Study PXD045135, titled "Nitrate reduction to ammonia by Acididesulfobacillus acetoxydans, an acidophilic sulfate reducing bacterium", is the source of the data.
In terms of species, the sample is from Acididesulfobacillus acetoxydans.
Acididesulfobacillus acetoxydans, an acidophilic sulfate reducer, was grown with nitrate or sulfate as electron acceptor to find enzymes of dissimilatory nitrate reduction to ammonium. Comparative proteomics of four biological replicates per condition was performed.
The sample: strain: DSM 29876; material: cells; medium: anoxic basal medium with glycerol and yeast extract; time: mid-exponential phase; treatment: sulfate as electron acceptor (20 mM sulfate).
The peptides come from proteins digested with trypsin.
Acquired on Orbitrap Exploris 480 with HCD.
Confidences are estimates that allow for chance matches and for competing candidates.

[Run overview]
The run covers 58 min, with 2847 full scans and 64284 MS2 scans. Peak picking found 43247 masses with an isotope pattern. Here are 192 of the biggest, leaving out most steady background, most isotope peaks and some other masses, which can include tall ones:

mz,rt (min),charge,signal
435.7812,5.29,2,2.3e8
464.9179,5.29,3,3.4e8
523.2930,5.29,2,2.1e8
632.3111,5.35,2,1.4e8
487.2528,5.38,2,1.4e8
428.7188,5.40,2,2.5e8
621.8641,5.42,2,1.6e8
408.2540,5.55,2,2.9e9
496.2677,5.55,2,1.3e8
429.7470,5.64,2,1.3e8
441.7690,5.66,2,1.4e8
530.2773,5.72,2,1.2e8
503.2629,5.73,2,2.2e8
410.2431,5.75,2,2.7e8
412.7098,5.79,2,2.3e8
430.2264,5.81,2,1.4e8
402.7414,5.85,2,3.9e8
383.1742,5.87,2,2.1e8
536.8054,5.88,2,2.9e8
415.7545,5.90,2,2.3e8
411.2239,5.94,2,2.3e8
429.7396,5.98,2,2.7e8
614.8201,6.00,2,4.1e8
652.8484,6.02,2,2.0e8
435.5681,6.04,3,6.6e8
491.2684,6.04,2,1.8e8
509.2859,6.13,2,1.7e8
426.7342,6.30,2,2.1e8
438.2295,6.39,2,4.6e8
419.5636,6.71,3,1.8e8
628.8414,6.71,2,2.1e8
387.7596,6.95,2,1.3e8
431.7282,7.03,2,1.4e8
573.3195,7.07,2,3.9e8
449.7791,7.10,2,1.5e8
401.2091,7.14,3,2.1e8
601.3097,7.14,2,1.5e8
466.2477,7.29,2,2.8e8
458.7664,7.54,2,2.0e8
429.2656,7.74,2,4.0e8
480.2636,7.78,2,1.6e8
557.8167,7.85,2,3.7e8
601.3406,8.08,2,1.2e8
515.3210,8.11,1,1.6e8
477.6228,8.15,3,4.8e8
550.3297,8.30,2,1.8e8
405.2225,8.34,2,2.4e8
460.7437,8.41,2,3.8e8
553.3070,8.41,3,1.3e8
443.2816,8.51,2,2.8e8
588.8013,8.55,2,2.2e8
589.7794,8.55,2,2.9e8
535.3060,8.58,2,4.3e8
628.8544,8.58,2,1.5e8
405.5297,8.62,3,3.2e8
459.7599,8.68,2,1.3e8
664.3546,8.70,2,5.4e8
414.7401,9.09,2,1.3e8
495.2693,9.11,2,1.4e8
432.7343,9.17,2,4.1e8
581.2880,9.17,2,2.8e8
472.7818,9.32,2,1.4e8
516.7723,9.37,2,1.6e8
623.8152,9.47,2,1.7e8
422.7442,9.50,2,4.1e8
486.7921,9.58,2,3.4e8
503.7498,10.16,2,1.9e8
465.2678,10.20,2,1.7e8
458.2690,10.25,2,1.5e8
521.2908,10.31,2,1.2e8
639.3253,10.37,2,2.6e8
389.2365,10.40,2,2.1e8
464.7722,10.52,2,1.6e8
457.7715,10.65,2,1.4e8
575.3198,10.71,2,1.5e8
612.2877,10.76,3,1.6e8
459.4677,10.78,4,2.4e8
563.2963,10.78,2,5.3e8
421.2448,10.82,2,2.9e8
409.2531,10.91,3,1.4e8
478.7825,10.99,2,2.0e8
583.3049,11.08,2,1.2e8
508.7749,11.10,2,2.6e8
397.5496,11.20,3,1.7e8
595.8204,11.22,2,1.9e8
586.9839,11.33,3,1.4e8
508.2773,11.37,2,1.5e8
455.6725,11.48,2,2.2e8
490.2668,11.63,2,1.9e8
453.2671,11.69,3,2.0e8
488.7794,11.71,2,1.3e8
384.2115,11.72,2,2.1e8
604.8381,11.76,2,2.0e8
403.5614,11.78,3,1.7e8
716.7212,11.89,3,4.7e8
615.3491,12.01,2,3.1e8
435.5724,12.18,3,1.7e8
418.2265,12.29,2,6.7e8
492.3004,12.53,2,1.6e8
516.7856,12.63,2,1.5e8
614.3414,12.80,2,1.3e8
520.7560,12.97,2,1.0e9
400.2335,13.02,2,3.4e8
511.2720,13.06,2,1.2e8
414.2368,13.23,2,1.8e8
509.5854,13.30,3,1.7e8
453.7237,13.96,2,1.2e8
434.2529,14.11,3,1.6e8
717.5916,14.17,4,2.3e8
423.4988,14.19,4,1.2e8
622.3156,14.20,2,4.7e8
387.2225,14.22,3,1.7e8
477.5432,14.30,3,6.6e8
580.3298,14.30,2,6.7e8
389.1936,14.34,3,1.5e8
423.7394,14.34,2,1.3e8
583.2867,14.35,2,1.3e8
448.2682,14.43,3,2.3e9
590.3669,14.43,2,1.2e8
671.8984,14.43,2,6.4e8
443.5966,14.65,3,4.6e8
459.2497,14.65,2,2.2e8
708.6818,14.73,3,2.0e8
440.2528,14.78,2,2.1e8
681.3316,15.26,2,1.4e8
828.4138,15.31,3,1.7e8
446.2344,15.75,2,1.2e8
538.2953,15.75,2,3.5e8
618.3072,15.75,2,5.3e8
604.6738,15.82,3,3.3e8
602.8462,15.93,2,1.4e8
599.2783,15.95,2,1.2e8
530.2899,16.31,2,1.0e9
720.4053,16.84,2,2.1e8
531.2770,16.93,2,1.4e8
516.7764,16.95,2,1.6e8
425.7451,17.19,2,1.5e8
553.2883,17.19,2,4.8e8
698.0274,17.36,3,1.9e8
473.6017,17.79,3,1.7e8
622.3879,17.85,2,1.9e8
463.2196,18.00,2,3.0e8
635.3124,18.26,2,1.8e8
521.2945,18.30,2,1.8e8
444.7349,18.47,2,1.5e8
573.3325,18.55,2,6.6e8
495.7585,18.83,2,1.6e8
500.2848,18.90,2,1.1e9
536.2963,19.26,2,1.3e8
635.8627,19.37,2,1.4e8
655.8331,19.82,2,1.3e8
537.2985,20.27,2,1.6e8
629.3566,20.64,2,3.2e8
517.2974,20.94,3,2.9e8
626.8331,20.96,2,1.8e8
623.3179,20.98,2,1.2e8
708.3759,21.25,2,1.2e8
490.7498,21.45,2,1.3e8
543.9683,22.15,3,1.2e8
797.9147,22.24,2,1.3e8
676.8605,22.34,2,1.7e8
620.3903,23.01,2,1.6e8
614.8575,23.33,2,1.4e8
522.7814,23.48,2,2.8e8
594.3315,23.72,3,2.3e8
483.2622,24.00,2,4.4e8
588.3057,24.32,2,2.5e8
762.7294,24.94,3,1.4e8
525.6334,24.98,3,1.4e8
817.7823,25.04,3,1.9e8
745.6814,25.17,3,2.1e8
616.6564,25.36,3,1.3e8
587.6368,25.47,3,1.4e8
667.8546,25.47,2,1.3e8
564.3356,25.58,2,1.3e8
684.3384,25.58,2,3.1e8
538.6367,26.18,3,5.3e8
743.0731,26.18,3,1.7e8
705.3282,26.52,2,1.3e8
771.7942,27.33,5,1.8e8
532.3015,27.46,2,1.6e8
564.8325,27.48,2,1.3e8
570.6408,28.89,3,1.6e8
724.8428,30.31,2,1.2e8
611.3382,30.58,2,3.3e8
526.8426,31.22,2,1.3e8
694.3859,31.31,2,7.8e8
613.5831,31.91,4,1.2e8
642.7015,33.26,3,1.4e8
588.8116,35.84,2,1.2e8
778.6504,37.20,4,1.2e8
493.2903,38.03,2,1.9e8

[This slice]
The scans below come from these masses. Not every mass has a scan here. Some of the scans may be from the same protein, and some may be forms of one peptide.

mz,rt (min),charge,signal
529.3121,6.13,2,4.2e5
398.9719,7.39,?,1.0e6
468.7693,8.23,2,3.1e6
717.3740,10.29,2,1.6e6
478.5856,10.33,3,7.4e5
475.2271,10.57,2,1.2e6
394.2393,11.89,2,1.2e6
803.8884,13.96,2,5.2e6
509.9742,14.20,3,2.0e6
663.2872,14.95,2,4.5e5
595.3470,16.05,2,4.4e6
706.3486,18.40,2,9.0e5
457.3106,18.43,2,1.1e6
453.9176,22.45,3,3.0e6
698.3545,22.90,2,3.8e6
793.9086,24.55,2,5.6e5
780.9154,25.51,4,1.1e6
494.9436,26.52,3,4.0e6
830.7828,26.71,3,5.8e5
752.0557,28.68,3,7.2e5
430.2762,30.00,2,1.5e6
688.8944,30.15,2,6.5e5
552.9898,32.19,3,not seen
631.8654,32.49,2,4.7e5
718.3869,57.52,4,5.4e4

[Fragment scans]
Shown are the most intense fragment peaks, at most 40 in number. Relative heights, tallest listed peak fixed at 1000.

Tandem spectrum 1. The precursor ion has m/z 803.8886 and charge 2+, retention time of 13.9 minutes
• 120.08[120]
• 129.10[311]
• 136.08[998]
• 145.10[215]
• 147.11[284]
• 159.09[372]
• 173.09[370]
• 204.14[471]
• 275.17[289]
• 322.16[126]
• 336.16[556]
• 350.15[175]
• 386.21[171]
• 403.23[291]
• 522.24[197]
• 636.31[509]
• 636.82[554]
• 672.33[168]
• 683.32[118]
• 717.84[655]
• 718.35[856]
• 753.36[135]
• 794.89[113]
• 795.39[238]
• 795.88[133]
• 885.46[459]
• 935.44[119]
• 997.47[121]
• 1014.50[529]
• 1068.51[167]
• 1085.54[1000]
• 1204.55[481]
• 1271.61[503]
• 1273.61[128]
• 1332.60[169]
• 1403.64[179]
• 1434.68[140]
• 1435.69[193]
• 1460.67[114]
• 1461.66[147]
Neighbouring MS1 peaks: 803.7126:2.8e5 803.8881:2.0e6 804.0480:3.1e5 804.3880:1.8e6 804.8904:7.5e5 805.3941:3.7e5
What each peak is: y11 (1085.54) | Y immonium (136.08) | y13^2 iso1 (718.35) | y13^2 (717.84) | b3 (336.16) | y12^2 iso1 (636.82) | y10 (1014.50) | y12^2 (636.31) | y12 (1271.61) | b11 (1204.55) | y2 (204.14) | y9 (885.46) | W immonium (159.09) | b2 (173.09) | y1-18 (129.10) | y4 (403.23) | y3 (275.17) | y1 (147.11) | a2 (145.10) | b4 (522.24) | y13 iso1 (1435.69) | b13 (1403.64) | int. YW (350.15) | y4-17 (386.21) | b12 (1332.60) | y7 (672.33) | y11-17 (1068.51) | b14 iso1 (1461.66) | y13 (1434.68) | y14^2 (753.36) | int. YW-28 (322.16) | y10-17 (997.47) | b8 (935.44) | b14 (1460.67) | parent-18^2 (794.89)
Likeliest peptide: TAYWAEGRGPDQAGK
Conf.: 99%
From: Polysaccharide biosynthesis protein (DEACI_0991, A0A8S0W239)

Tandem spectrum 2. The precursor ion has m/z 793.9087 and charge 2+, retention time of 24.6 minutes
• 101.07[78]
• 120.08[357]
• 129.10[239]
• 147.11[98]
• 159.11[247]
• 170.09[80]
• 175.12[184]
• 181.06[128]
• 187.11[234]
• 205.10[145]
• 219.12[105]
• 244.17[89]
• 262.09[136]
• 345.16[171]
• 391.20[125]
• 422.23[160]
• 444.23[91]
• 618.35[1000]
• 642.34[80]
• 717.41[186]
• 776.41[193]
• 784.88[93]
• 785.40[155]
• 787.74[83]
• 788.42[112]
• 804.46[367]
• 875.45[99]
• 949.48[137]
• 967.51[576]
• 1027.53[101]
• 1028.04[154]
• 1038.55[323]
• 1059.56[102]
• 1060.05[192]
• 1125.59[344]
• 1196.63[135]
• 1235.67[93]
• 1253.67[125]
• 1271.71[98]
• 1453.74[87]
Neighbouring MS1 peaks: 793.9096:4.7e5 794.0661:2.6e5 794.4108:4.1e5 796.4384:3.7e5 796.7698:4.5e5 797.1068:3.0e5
What each peak is: y6 (618.35) | y9 (967.51) | y8 (804.46) | F immonium (120.08) | y11 (1125.59) | y10 (1038.55) | a2 (159.11) | y1-18 (129.10) | b2 (187.11) | y7 (717.41) | y4 (422.23) | parent-17^2 (785.40) | int. FG (205.10) | y9-18 (949.48) | y12 (1196.63) | b4 (391.20) | y1 (147.11) | b5-18 (444.23)
Likeliest peptide: SVFGASAYSVPVSSTK
Conf.: 99%
From: 3-oxoacyl-[acyl-carrier-protein] synthase 2 (DEACI_0867, A0A8S0WQM3)

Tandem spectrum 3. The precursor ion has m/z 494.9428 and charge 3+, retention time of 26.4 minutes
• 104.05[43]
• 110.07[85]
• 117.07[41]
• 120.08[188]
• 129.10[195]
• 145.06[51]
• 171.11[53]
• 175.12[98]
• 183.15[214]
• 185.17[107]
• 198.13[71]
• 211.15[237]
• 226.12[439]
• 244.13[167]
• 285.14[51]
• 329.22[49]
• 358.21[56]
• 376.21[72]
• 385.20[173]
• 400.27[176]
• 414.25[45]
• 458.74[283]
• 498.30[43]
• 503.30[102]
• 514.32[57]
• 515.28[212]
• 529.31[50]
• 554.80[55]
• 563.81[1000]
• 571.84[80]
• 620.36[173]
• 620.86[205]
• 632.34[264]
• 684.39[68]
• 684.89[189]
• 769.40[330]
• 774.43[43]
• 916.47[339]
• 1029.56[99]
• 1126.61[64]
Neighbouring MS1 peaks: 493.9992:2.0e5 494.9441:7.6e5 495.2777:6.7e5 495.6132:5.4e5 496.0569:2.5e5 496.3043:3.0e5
What each peak is: y9^2 (563.81) | b3-18 (226.12) | y7 (916.47) | y6 (769.40) | y7^2 (458.74) | y5 (632.34) | int. IP (211.15) | int. IP-28 (183.15) | y8^2 (515.28) | y10^2 iso1 (620.86) | F immonium (120.08) | y10^2 (620.36) | y6^2 (385.20) | b3 (244.13) | y4 (503.30) | y8 (1029.56) | y1 (175.12) | H immonium (110.07) | y9 (1126.61) | y3-17 (358.21) | b10^2 (554.80) | b2 (145.06) | int. FH (285.14) | a2 (117.07)
Likeliest peptide: GSVIPLFHEQISR
Conf.: 99%
From: Polysaccharide biosynthesis protein (DEACI_0991, A0A8S0W239)

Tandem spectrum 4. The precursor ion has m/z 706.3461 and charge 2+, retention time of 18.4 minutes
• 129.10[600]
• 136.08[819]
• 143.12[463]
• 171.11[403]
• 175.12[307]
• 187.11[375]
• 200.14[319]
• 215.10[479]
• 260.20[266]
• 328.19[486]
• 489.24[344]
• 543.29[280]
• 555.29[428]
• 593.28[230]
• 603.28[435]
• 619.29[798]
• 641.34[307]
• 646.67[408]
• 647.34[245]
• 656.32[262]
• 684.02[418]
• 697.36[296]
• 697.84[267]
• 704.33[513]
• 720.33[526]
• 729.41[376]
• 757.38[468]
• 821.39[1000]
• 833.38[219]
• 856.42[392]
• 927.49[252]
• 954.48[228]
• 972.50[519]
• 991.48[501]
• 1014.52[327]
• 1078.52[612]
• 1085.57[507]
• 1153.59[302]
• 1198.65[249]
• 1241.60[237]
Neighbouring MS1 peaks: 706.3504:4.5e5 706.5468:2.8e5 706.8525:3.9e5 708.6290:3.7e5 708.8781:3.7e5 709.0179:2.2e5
What each peak is: y7 (821.39) | Y immonium (136.08) | y5 (619.29) | y10 (1078.52) | y6 (720.33) | y9 (991.48) | a2 (143.12) | y5-64 (555.29) | b2 (171.11) | y1 (175.12) | parent-18^2 (697.36) | parent-17^2 (697.84) | y11 (1241.60)
Likeliest peptide: AVYSGLTTPEM(ox)AR
Conf.: 90%
From: dTDP-4-dehydrorhamnose reductase (DEACI_0990, A0A8S0XVH4)

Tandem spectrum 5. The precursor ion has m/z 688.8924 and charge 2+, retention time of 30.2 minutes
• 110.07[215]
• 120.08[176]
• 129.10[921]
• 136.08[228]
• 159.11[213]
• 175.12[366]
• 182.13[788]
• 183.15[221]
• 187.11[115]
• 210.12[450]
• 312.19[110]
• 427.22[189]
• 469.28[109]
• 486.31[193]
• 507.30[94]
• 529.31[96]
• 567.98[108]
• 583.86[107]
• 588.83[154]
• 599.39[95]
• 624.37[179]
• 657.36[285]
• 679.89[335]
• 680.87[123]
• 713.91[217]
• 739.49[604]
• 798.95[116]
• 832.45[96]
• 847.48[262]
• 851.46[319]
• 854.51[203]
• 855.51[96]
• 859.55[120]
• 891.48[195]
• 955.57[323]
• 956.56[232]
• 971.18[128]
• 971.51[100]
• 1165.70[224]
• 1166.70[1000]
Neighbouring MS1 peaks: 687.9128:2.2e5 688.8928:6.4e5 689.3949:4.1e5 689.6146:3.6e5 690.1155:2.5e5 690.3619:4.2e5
What each peak is: y1 (175.12) | parent-18^2 (679.89) | b7 (891.48) | y4 (486.31) | y10^2 (624.37) | F immonium (120.08) | y7 (859.55) | y4-17 (469.28) | b8-17 (971.51) | y5 (599.39)
Likeliest peptide: EMTRFLLPLTR
Conf.: 99%
From: Polysaccharide biosynthesis protein (DEACI_0991, A0A8S0W239)

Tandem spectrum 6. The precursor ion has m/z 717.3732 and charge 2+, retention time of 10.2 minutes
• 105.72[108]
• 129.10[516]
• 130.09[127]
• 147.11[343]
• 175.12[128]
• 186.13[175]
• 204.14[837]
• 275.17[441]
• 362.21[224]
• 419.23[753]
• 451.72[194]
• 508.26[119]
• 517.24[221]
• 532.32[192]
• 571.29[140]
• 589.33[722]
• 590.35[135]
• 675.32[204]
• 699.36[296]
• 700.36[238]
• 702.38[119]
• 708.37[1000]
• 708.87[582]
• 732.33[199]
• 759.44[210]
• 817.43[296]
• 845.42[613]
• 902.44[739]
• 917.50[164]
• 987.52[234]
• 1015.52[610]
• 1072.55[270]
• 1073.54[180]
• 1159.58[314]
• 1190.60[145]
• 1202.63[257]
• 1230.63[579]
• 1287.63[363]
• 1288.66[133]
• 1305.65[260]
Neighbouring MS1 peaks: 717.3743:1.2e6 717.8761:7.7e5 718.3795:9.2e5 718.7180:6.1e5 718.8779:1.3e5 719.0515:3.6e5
What each peak is: parent-18^2 (708.37) | y2 (204.14) | y5 (419.23) | b10 (902.44) | y7 (589.33) | b9 (845.42) | b11 (1015.52) | parent-17^2 (708.87) | b14 (1230.63) | y1-18 (129.10) | y3 (275.17) | b15 (1287.63) | y1 (147.11) | b13 (1159.58) | a9 (817.43) | b12 (1072.55) | a11 (987.52) | y4 (362.21) | b5 (517.24) | y9 (759.44) | b7 (675.32) | b8 (732.33) | b10^2 (451.72) | y6 (532.32) | y2-18 (186.13) | y11 (917.50) | y14 (1190.60) | b13-18^2 (571.29) | y1-17 (130.09) | b11^2 (508.26)
Likeliest peptide: SRGSESAGIGLGSAGK
Conf.: 99%
From: Polysaccharide biosynthesis protein (DEACI_0991, A0A8S0W239)

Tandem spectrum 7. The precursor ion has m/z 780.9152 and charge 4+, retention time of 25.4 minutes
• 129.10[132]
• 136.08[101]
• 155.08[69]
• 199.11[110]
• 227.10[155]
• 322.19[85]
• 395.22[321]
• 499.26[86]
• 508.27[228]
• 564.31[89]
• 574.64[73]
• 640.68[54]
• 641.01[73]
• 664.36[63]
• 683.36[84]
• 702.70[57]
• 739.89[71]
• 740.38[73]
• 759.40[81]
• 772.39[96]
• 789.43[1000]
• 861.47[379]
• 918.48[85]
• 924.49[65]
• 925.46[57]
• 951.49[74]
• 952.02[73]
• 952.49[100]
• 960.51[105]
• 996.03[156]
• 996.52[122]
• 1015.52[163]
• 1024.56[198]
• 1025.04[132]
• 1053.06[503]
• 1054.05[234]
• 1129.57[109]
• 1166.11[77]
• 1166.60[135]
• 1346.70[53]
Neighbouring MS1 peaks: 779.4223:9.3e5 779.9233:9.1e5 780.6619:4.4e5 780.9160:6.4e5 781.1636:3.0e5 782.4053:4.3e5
What each peak is: y6 (789.43) | b22^2 (1053.06) | b17^2 (861.47) | y6^2 (395.22) | y8^2 (508.27) | b21^2 (1024.56) | y8 (1015.52) | b20^2 (996.03) | int. PE (227.10) | int. PT (199.11) | y10 (1129.57) | b19^2 (960.51) | y6-17 (772.39) | y4 (564.31) | y8-18^2 (499.26) | y2 (322.19) | y7 (918.48) | b21^3 (683.36) | b8 (759.40) | b24^2 (1166.11) | b19-18^2 (951.49) | y14-18^2 (740.38) | b17^3 (574.64) | int. GP (155.08) | b20^3 (664.36) | b19^3 (640.68)
Likeliest peptide: GSDSVGKKPDLPDRGLVPTAGGPEPQLEFR at M+1
Conf.: 90%
From: Polysaccharide biosynthesis protein (DEACI_0991, A0A8S0W239)

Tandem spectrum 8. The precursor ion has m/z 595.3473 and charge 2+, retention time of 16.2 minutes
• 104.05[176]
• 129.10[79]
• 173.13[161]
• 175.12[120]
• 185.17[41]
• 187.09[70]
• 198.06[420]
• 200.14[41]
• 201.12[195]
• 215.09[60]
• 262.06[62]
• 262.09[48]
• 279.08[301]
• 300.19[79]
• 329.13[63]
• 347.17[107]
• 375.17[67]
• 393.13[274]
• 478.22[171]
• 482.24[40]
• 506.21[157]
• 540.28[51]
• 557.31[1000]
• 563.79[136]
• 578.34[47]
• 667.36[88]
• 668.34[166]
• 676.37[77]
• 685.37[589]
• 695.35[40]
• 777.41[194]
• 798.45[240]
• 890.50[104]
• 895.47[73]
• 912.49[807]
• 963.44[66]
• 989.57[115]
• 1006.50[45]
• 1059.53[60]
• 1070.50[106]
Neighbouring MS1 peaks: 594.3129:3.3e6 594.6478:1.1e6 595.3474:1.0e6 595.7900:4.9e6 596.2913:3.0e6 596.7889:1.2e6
What each peak is: b2 (201.12) | y9 (777.41) | a2 (173.13) | y11 (989.57) | y10 (890.50) | b3 (300.19) | y1-18 (129.10) | y8 (676.37)
Likeliest peptide: TVVITGGTGSLGK
Conf.: 90%
From: Polysaccharide biosynthesis protein (DEACI_0991, A0A8S0W239)

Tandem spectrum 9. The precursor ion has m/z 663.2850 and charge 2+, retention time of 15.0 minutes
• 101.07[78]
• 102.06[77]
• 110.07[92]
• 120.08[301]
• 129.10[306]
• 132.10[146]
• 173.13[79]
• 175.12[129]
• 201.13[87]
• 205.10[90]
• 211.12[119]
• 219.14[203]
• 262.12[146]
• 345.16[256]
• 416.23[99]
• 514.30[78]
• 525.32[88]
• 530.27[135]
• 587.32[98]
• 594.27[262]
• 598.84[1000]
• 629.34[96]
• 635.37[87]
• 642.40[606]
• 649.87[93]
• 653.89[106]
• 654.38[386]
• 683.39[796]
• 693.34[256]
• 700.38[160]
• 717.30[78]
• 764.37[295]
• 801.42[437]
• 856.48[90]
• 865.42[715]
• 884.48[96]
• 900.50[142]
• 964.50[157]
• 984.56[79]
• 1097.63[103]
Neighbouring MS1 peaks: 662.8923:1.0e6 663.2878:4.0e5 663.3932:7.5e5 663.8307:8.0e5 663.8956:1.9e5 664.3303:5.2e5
What each peak is: F immonium (120.08) | y2 (219.14) | y1 (132.10) | b2 (262.12) | y2-18 (201.13) | Q immonium (101.07) | b8-18 (717.30) | E immonium (102.06)
Likeliest peptide: FNSGSGGQENESI
Conf.: 65%
From: dTDP-4-dehydrorhamnose reductase (DEACI_0990, A0A8S0XVH4), if the peptide is right

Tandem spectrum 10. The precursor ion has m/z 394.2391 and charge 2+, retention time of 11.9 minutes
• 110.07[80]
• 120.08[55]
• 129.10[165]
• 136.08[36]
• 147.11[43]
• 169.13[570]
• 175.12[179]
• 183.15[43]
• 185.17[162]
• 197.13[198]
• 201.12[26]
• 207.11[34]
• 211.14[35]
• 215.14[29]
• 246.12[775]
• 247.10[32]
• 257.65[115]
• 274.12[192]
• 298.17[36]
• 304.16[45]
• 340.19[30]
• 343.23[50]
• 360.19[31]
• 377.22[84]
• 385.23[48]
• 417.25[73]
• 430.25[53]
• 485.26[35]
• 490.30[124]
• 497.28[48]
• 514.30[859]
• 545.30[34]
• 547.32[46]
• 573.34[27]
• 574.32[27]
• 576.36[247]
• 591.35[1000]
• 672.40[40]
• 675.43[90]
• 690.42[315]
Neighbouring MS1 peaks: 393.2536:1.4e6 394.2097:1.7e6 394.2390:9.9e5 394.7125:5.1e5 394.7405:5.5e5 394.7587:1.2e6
What each peak is: y5 (591.35) | a2 (169.13) | y6 (690.42) | b2 (197.13) | y1 (175.12) | y4 (490.30) | y3 (377.22) | parent-18^2 (385.23) | y6-18 (672.40) | b3 (298.17) | y3-17 (360.19) | int. TL (215.14) | y5-17 (574.32) | y5-18 (573.34) | int. VT (201.12)
Likeliest peptide: PVTLTTR
Conf.: 99%
From: Polysaccharide biosynthesis protein (DEACI_0991, A0A8S0W239)

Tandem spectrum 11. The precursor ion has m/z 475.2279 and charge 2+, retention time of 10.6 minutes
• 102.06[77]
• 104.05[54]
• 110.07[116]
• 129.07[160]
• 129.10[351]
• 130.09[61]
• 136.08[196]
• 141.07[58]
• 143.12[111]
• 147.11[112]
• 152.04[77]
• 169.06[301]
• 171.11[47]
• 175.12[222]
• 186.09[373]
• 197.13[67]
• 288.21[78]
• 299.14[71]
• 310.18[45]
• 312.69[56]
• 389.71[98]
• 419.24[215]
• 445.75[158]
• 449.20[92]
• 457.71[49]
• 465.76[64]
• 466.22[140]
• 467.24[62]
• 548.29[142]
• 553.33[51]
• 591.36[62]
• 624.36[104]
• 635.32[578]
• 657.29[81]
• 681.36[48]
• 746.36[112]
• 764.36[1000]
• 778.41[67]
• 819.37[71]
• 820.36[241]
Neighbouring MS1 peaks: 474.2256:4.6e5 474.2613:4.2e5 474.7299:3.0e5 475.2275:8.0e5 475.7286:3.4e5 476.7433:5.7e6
What each peak is: y6 (764.36) | y5 (635.32) | b2 (186.09) | b2-17 (169.06) | y1 (175.12) | y3 (419.24) | y4 (548.29) | parent-18^2 (466.22) | y6-18 (746.36) | y2 (288.21) | E immonium (102.06) | M immonium (104.05)
Likeliest peptide: GQESEMLR
Conf.: 99%
From: Polysaccharide biosynthesis protein (DEACI_0991, A0A8S0W239)

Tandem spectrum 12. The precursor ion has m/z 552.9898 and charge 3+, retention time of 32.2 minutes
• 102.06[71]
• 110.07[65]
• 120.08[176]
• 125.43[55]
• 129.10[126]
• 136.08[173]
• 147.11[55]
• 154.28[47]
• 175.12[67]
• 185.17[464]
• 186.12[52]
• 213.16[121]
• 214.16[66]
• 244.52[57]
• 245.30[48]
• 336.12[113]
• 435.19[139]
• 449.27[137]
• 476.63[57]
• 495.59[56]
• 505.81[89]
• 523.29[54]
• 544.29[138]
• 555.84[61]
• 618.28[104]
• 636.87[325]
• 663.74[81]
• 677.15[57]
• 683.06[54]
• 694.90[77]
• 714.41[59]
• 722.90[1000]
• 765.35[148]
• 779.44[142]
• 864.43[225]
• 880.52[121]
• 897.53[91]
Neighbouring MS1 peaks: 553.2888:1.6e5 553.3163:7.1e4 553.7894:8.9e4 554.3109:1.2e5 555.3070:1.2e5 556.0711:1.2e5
What each peak is: y12^2 (722.90) | a2 (185.17) | y10^2 (636.87) | Y immonium (136.08) | y13^2 (779.44) | int. GDYV (435.19) | y7^2 (449.27) | b2 (213.16) | y7-17 (880.52) | int. GDY (336.12) | y7 (897.53) | y8^2 (505.81) | y1 (175.12)
Likeliest peptide: VIGDYVIPQLDRLR
Conf.: 90%
From: dTDP-4-dehydrorhamnose reductase (DEACI_0990, A0A8S0XVH4)

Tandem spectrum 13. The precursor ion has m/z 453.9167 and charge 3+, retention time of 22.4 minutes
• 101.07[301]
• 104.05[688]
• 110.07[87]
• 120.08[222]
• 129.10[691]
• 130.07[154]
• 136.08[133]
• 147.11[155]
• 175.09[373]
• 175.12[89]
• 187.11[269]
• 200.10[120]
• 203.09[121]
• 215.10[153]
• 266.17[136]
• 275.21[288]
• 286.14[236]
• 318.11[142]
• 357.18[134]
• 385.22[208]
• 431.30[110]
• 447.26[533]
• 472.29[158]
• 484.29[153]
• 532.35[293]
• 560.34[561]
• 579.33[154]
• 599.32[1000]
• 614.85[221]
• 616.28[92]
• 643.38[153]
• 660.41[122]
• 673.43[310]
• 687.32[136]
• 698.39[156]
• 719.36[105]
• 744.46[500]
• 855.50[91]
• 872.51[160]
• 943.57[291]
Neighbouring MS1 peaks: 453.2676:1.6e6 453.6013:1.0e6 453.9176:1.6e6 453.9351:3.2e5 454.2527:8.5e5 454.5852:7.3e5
What each peak is: y1-18 (129.10) | M immonium (104.05) | y5 (560.34) | y4 (447.26) | y7 (744.46) | a2 (175.09) | y6 (673.43) | Q immonium (101.07) | y9 (943.57) | y2 (275.21) | y3-17^2 (187.11) | int. ADV (286.14) | y12^2 (614.85) | y9^2 (472.29) | y1 (147.11) | y11^2 (579.33) | int. DV (215.10) | b3 (318.11) | b7 (687.32) | int. ADVA (357.18) | b2 (203.09) | int. AQ (200.10) | b6 (616.28) | y8-17 (855.50)
Likeliest peptide: MADVAQALIGDKK
Conf.: 99%
From: Polysaccharide biosynthesis protein (DEACI_0991, A0A8S0W239)
Further peaks fit a co-eluting peptide: RIDVDVQTGKVK, charge 3, m/z 453.27; its peaks: b3 (385.22) | y4 (431.30) | b4 (484.29) | y5 (532.35) | b5 (599.32) | y6 (660.41) | b6 (698.39)

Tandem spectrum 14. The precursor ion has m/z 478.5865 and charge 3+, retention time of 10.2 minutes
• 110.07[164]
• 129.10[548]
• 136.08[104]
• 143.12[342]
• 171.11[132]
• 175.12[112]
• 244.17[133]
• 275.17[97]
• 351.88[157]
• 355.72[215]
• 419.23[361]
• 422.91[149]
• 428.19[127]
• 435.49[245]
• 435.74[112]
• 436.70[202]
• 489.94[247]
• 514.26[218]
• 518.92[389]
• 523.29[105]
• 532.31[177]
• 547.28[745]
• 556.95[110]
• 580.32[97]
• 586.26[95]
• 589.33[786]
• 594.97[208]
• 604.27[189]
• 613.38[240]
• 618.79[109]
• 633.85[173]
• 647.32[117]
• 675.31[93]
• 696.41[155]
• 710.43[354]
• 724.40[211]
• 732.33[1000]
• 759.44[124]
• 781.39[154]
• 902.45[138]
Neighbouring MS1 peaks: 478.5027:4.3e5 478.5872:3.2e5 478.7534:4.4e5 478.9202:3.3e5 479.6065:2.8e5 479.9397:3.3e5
The same neutral mass as scan 6, in a different charge state and at about the same time. Recurring here: scan 6's b7, b8, y3, y5, y6, y7 and y9.
What each peak is: b8 (732.33) | y7 (589.33) | y1-18 (129.10) | y5 (419.23) | b6 (604.27) | y6 (532.31) | y9 (759.44) | y3 (275.17) | b6-18 (586.26) | b7 (675.31)
Likeliest peptide: SRGSESAGIGLGSAGK
Conf.: 90%
From: Polysaccharide biosynthesis protein (DEACI_0991, A0A8S0W239)

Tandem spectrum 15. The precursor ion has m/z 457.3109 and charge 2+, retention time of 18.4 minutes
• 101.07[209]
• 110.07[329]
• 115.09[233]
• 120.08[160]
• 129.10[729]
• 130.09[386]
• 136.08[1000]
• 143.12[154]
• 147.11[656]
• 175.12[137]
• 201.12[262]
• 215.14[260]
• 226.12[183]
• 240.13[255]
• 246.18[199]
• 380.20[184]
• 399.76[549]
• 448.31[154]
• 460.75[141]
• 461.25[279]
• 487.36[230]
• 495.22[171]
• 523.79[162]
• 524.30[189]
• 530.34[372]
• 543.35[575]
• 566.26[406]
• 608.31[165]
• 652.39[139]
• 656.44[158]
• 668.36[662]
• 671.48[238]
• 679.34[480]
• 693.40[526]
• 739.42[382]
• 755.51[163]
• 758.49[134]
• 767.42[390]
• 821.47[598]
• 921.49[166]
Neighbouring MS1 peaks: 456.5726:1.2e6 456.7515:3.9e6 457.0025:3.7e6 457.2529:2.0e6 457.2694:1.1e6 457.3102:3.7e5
What each peak is: y1-18 (129.10) | y1 (147.11) | y1-17 (130.09) | a2 (215.14) | y6 (671.48) | y4 (487.36) | y2 (246.18) | parent-18^2 (448.31)
Likeliest peptide: ELALIKVK
Conf.: 95%
From: Acetolactate synthase small subunit (DEACI_2361, A0A8S0WP53)

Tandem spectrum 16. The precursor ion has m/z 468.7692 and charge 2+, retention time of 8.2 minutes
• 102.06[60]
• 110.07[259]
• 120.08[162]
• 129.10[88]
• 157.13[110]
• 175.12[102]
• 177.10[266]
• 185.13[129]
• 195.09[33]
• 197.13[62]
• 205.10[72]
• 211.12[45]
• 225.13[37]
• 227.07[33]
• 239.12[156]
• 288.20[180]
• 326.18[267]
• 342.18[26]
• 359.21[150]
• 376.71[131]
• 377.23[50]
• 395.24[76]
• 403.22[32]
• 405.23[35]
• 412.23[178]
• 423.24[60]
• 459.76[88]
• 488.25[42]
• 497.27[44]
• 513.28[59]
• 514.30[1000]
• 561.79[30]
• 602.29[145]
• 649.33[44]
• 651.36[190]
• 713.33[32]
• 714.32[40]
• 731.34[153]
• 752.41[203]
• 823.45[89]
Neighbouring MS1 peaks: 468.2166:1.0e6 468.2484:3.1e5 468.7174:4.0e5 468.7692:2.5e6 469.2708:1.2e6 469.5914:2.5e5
What each peak is: y4 (514.30) | y5^2 (326.18) | H immonium (110.07) | y6 (752.41) | y5 (651.36) | y2 (288.20) | y7^2 (412.23) | int. TH (239.12) | y6^2 (376.71) | b2 (185.13) | a2 (157.13) | y1 (175.12) | y7 (823.45) | parent-18^2 (459.76) | a4 (395.24) | b4 (423.24) | E immonium (102.06) | int. TH-28 (211.12) | b6 (649.33) | b4-18 (405.23) | y7-18^2 (403.22)
Likeliest peptide: LATHPELR
Conf.: 99%
From: Glycosyl transferase, family 1 (DEACI_0194, A0A8S0W1M8)
Further peaks fit a co-eluting peptide: GFENEPSR, charge 2, m/z 468.22; its peaks: b2 (205.10) | y3 (359.21) | y4 (488.25) | y5 (602.29) | y6 (731.34)

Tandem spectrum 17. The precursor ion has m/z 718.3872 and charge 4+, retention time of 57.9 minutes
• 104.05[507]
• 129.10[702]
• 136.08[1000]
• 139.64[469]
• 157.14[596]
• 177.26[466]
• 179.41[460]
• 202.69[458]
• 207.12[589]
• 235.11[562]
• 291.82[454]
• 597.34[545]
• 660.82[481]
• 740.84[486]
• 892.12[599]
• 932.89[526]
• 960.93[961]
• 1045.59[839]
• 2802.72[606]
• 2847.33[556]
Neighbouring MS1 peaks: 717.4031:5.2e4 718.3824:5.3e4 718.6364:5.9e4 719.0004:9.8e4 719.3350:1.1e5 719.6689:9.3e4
What each peak is: none
Likeliest peptide: unidentified

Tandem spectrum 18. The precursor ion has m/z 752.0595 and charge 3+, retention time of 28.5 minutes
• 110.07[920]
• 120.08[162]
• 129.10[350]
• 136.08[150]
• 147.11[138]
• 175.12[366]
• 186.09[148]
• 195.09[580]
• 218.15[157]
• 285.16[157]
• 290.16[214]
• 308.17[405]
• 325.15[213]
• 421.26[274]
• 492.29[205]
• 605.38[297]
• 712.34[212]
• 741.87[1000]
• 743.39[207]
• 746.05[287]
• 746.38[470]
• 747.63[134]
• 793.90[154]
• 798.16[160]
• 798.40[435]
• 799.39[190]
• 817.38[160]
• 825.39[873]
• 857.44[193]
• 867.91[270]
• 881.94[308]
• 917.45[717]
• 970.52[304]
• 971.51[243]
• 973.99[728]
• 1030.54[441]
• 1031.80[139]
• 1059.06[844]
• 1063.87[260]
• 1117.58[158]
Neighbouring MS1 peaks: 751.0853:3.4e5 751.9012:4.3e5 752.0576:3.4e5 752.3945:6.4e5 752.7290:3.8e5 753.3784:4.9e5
What each peak is: H immonium (110.07) | y14^2 (825.39) | y19^2 (1059.06) | y17^2 (973.99) | y16^2 (917.45) | b2 (195.09) | parent-17^3 (746.38) | y18^2 (1030.54) | b3 (308.17) | y1 (175.12) | y15^2 (881.94) | b6 (605.38) | parent-18^3 (746.05) | b4 (421.26) | b3-18 (290.16) | y12^2 (712.34) | b5 (492.29) | F immonium (120.08) | int. GQ (186.09)
Likeliest peptide: HGLLALPEGFNRGQESEMLR
Conf.: 90%
From: Polysaccharide biosynthesis protein (DEACI_0991, A0A8S0W239)

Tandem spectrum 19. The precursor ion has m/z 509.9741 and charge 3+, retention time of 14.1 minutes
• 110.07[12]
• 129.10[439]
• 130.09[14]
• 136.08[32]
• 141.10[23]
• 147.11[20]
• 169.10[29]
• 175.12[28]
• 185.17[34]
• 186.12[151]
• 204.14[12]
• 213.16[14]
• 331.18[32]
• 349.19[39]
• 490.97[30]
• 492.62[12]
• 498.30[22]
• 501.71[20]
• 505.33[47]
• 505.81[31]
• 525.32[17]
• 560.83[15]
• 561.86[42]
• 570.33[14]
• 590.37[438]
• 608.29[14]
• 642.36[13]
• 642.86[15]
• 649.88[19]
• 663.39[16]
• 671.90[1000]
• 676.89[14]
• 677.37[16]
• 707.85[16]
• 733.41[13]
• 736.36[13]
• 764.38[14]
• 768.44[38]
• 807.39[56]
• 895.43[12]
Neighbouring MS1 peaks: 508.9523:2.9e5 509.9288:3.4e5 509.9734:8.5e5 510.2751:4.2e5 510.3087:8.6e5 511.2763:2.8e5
What each peak is: none
Likeliest peptide: unidentified

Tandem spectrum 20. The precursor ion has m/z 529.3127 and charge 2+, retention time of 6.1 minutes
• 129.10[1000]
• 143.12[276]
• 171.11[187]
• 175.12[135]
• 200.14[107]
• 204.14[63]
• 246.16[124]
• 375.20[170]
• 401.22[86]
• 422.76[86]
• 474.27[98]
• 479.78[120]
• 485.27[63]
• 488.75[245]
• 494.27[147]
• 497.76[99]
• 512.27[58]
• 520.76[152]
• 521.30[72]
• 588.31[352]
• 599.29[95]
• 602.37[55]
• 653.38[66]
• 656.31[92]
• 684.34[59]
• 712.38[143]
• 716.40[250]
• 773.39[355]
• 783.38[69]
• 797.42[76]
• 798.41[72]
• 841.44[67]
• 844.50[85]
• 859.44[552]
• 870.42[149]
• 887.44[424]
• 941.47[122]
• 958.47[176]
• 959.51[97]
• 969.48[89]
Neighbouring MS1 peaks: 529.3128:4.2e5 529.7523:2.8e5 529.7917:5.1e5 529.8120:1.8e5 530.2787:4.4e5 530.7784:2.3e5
What each peak is: y6 (716.40) | y1 (175.12) | y8^2 (479.78) | y7^2 (422.76) | y7 (844.50) | y5 (602.37)
Likeliest peptide: VNKNNLTVR
Conf.: 90%
From: Uncharacterized protein (DEACI_4036, A0A8S0VYM8)

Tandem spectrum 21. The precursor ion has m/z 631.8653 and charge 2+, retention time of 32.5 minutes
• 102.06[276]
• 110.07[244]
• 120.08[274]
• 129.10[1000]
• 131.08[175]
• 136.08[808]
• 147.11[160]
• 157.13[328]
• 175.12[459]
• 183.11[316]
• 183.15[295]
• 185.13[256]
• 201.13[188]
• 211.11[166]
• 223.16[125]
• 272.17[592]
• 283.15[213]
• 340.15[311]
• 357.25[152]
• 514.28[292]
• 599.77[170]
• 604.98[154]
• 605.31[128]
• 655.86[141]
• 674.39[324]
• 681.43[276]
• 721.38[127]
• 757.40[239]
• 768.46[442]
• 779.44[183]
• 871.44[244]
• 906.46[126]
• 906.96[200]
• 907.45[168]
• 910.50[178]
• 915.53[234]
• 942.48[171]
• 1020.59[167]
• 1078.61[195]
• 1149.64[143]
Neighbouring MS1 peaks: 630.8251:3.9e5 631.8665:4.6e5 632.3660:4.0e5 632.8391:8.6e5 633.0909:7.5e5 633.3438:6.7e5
What each peak is: y1-18 (129.10) | Y immonium (136.08) | y7 (768.46) | a2 (157.13) | y6 (681.43) | F immonium (120.08) | b2 (185.13) | y8 (915.53) | y9 (1078.61) | y1 (147.11) | y3 (357.25) | y10 (1149.64) | b8 (906.46)
Likeliest peptide: IAYFSPLNPLK
Conf.: 99%
From: Glycosyl transferase, family 1 (DEACI_0194, A0A8S0W1M8)

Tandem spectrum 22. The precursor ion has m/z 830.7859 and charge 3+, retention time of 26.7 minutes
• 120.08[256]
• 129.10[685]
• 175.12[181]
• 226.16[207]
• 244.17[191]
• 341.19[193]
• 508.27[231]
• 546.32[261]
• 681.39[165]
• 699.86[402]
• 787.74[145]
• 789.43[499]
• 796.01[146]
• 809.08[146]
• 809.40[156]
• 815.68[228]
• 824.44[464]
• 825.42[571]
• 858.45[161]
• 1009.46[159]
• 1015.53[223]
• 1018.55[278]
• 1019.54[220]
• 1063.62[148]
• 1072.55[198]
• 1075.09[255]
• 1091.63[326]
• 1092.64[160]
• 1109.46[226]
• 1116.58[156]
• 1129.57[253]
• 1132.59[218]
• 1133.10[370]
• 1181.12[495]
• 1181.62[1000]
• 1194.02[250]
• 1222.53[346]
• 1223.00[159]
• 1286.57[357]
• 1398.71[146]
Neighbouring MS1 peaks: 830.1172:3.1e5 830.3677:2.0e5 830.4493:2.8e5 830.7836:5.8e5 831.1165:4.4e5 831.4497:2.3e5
What each peak is: y22^2 iso1 (1181.62) | y6 (789.43) | y22^2 (1181.12) | parent-18^3 (824.44) | y13^2 (699.86) | y21^2 iso1 (1133.10) | b10 (1091.63) | y19^2 (1018.55) | b10^2 (546.32) | F immonium (120.08) | y20^2 (1075.09) | y10 (1129.57) | y8^2 (508.27) | y8 (1015.53) | y21^2 (1132.59) | b2 (226.16) | y9 (1072.55) | b3 (341.19) | y1 (175.12) | y13 (1398.71)
Likeliest peptide: KPDLPDRGLVPTAGGPEPQLEFR at M+1
Conf.: 90%
From: Polysaccharide biosynthesis protein (DEACI_0991, A0A8S0W239)

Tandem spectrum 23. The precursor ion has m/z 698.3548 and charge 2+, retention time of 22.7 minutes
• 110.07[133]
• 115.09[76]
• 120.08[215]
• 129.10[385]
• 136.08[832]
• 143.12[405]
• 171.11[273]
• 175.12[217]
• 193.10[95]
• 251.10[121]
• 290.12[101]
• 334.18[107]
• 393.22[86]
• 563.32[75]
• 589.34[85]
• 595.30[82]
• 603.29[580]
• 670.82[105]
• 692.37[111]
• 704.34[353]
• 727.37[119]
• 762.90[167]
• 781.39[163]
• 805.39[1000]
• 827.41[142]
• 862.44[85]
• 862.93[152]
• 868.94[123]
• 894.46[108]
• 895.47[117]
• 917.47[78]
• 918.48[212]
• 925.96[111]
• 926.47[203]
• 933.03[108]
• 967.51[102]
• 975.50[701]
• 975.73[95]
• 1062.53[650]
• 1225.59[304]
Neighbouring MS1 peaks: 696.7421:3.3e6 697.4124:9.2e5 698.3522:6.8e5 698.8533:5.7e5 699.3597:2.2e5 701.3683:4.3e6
Against scan 4, this peptide measures about 15.98 Da lighter. Shared peaks include that scan's b2 and y1. Moved by the same mass: scan 4's y5 to 603.29, y6 to 704.34, y7 to 805.39, y9 to 975.50, y10 to 1062.53.
What each peak is: y7 (805.39) | Y immonium (136.08) | y9 (975.50) | y10 (1062.53) | y5 (603.29) | a2 (143.12) | y6 (704.34) | y11 (1225.59) | b2 (171.11) | y1 (175.12) | y8 (918.48) | int. YS (251.10) | b7 (692.37) | b3 (334.18)
Likeliest peptide: AVYSGLTTPEMAR
Conf.: 99%
From: dTDP-4-dehydrorhamnose reductase (DEACI_0990, A0A8S0XVH4)

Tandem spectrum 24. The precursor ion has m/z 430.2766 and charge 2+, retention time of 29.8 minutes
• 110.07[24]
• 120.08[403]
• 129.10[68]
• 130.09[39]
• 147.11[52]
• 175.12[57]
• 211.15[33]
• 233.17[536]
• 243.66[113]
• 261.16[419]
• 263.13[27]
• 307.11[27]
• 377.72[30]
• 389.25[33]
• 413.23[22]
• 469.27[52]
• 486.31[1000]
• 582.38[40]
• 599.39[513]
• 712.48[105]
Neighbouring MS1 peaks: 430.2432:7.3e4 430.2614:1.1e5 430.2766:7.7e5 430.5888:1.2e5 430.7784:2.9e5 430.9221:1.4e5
Compared with scan 5, the neutral mass is about 517.23 Da lighter. The peaks in common include scan 5's y1, y4 and y5.
What each peak is: y4 (486.31) | a2 (233.17) | y5 (599.39) | b2 (261.16) | F immonium (120.08) | y4^2 (243.66) | y6 (712.48) | y1 (175.12) | y4-17 (469.27) | y3 (389.25) | int. LP (211.15)
Likeliest peptide: FLLPLTR
Conf.: 99%
From: Polysaccharide biosynthesis protein (DEACI_0991, A0A8S0W239)

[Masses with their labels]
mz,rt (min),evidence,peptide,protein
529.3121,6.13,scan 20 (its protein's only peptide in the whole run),VNKNNLTVR,Uncharacterized protein (A0A8S0VYM8) (rests on one peptide)
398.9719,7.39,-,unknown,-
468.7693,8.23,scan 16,LATHPELR,"Glycosyl transferase, family 1 (A0A8S0W1M8)"
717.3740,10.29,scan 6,SRGSESAGIGLGSAGK,Polysaccharide biosynthesis protein (A0A8S0W239)
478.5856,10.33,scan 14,SRGSESAGIGLGSAGK,Polysaccharide biosynthesis protein (A0A8S0W239)
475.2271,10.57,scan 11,GQESEMLR,Polysaccharide biosynthesis protein (A0A8S0W239)
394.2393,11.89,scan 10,PVTLTTR,Polysaccharide biosynthesis protein (A0A8S0W239)
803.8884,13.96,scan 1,TAYWAEGRGPDQAGK,Polysaccharide biosynthesis protein (A0A8S0W239)
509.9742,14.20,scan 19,unknown,-
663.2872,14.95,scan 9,FNSGSGGQENESI (uncertain),"dTDP-4-dehydrorhamnose reductase (A0A8S0XVH4), if the peptide is right"
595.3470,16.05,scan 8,TVVITGGTGSLGK,Polysaccharide biosynthesis protein (A0A8S0W239)
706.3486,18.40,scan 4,AVYSGLTTPEM(ox)AR,dTDP-4-dehydrorhamnose reductase (A0A8S0XVH4)
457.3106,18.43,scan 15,ELALIKVK,Acetolactate synthase small subunit (A0A8S0WP53)
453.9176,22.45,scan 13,MADVAQALIGDKK,Polysaccharide biosynthesis protein (A0A8S0W239)
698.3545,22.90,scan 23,AVYSGLTTPEMAR,dTDP-4-dehydrorhamnose reductase (A0A8S0XVH4)
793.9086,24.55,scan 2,SVFGASAYSVPVSSTK,3-oxoacyl-[acyl-carrier-protein] synthase 2 (A0A8S0WQM3)
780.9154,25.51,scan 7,GSDSVGKKPDLPDRGLVPTAGGPEPQLEFR at M+1,Polysaccharide biosynthesis protein (A0A8S0W239)
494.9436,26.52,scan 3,GSVIPLFHEQISR,Polysaccharide biosynthesis protein (A0A8S0W239)
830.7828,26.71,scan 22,KPDLPDRGLVPTAGGPEPQLEFR at M+1,Polysaccharide biosynthesis protein (A0A8S0W239)
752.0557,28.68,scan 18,HGLLALPEGFNRGQESEMLR,Polysaccharide biosynthesis protein (A0A8S0W239)
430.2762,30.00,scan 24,FLLPLTR,Polysaccharide biosynthesis protein (A0A8S0W239)
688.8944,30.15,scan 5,EMTRFLLPLTR,Polysaccharide biosynthesis protein (A0A8S0W239)
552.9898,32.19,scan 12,VIGDYVIPQLDRLR,dTDP-4-dehydrorhamnose reductase (A0A8S0XVH4)
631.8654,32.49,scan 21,IAYFSPLNPLK,"Glycosyl transferase, family 1 (A0A8S0W1M8)"
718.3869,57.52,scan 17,unknown,-

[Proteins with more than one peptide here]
- Scans 1, 3, 5, 6, 7, 8, 10, 11, 13, 14, 18, 22 and 24: 12 peptides of Polysaccharide biosynthesis protein (DEACI_0991, A0A8S0W239). These scans cover residues 8-20, 52-66, 72-117, 232-244, 247-264, 291-303 and 379-398 of its 398 residues.
- Scans 4, 12 and 23: 2 peptides of dTDP-4-dehydrorhamnose reductase (DEACI_0990, A0A8S0XVH4). These scans cover residues 195-221 of its 308 residues. Scan 9 may belong here too.
- Scans 16 and 21: 2 peptides of Glycosyl transferase, family 1 (DEACI_0194, A0A8S0W1M8). These scans cover residues 3-13 and 357-364 of its 436 residues.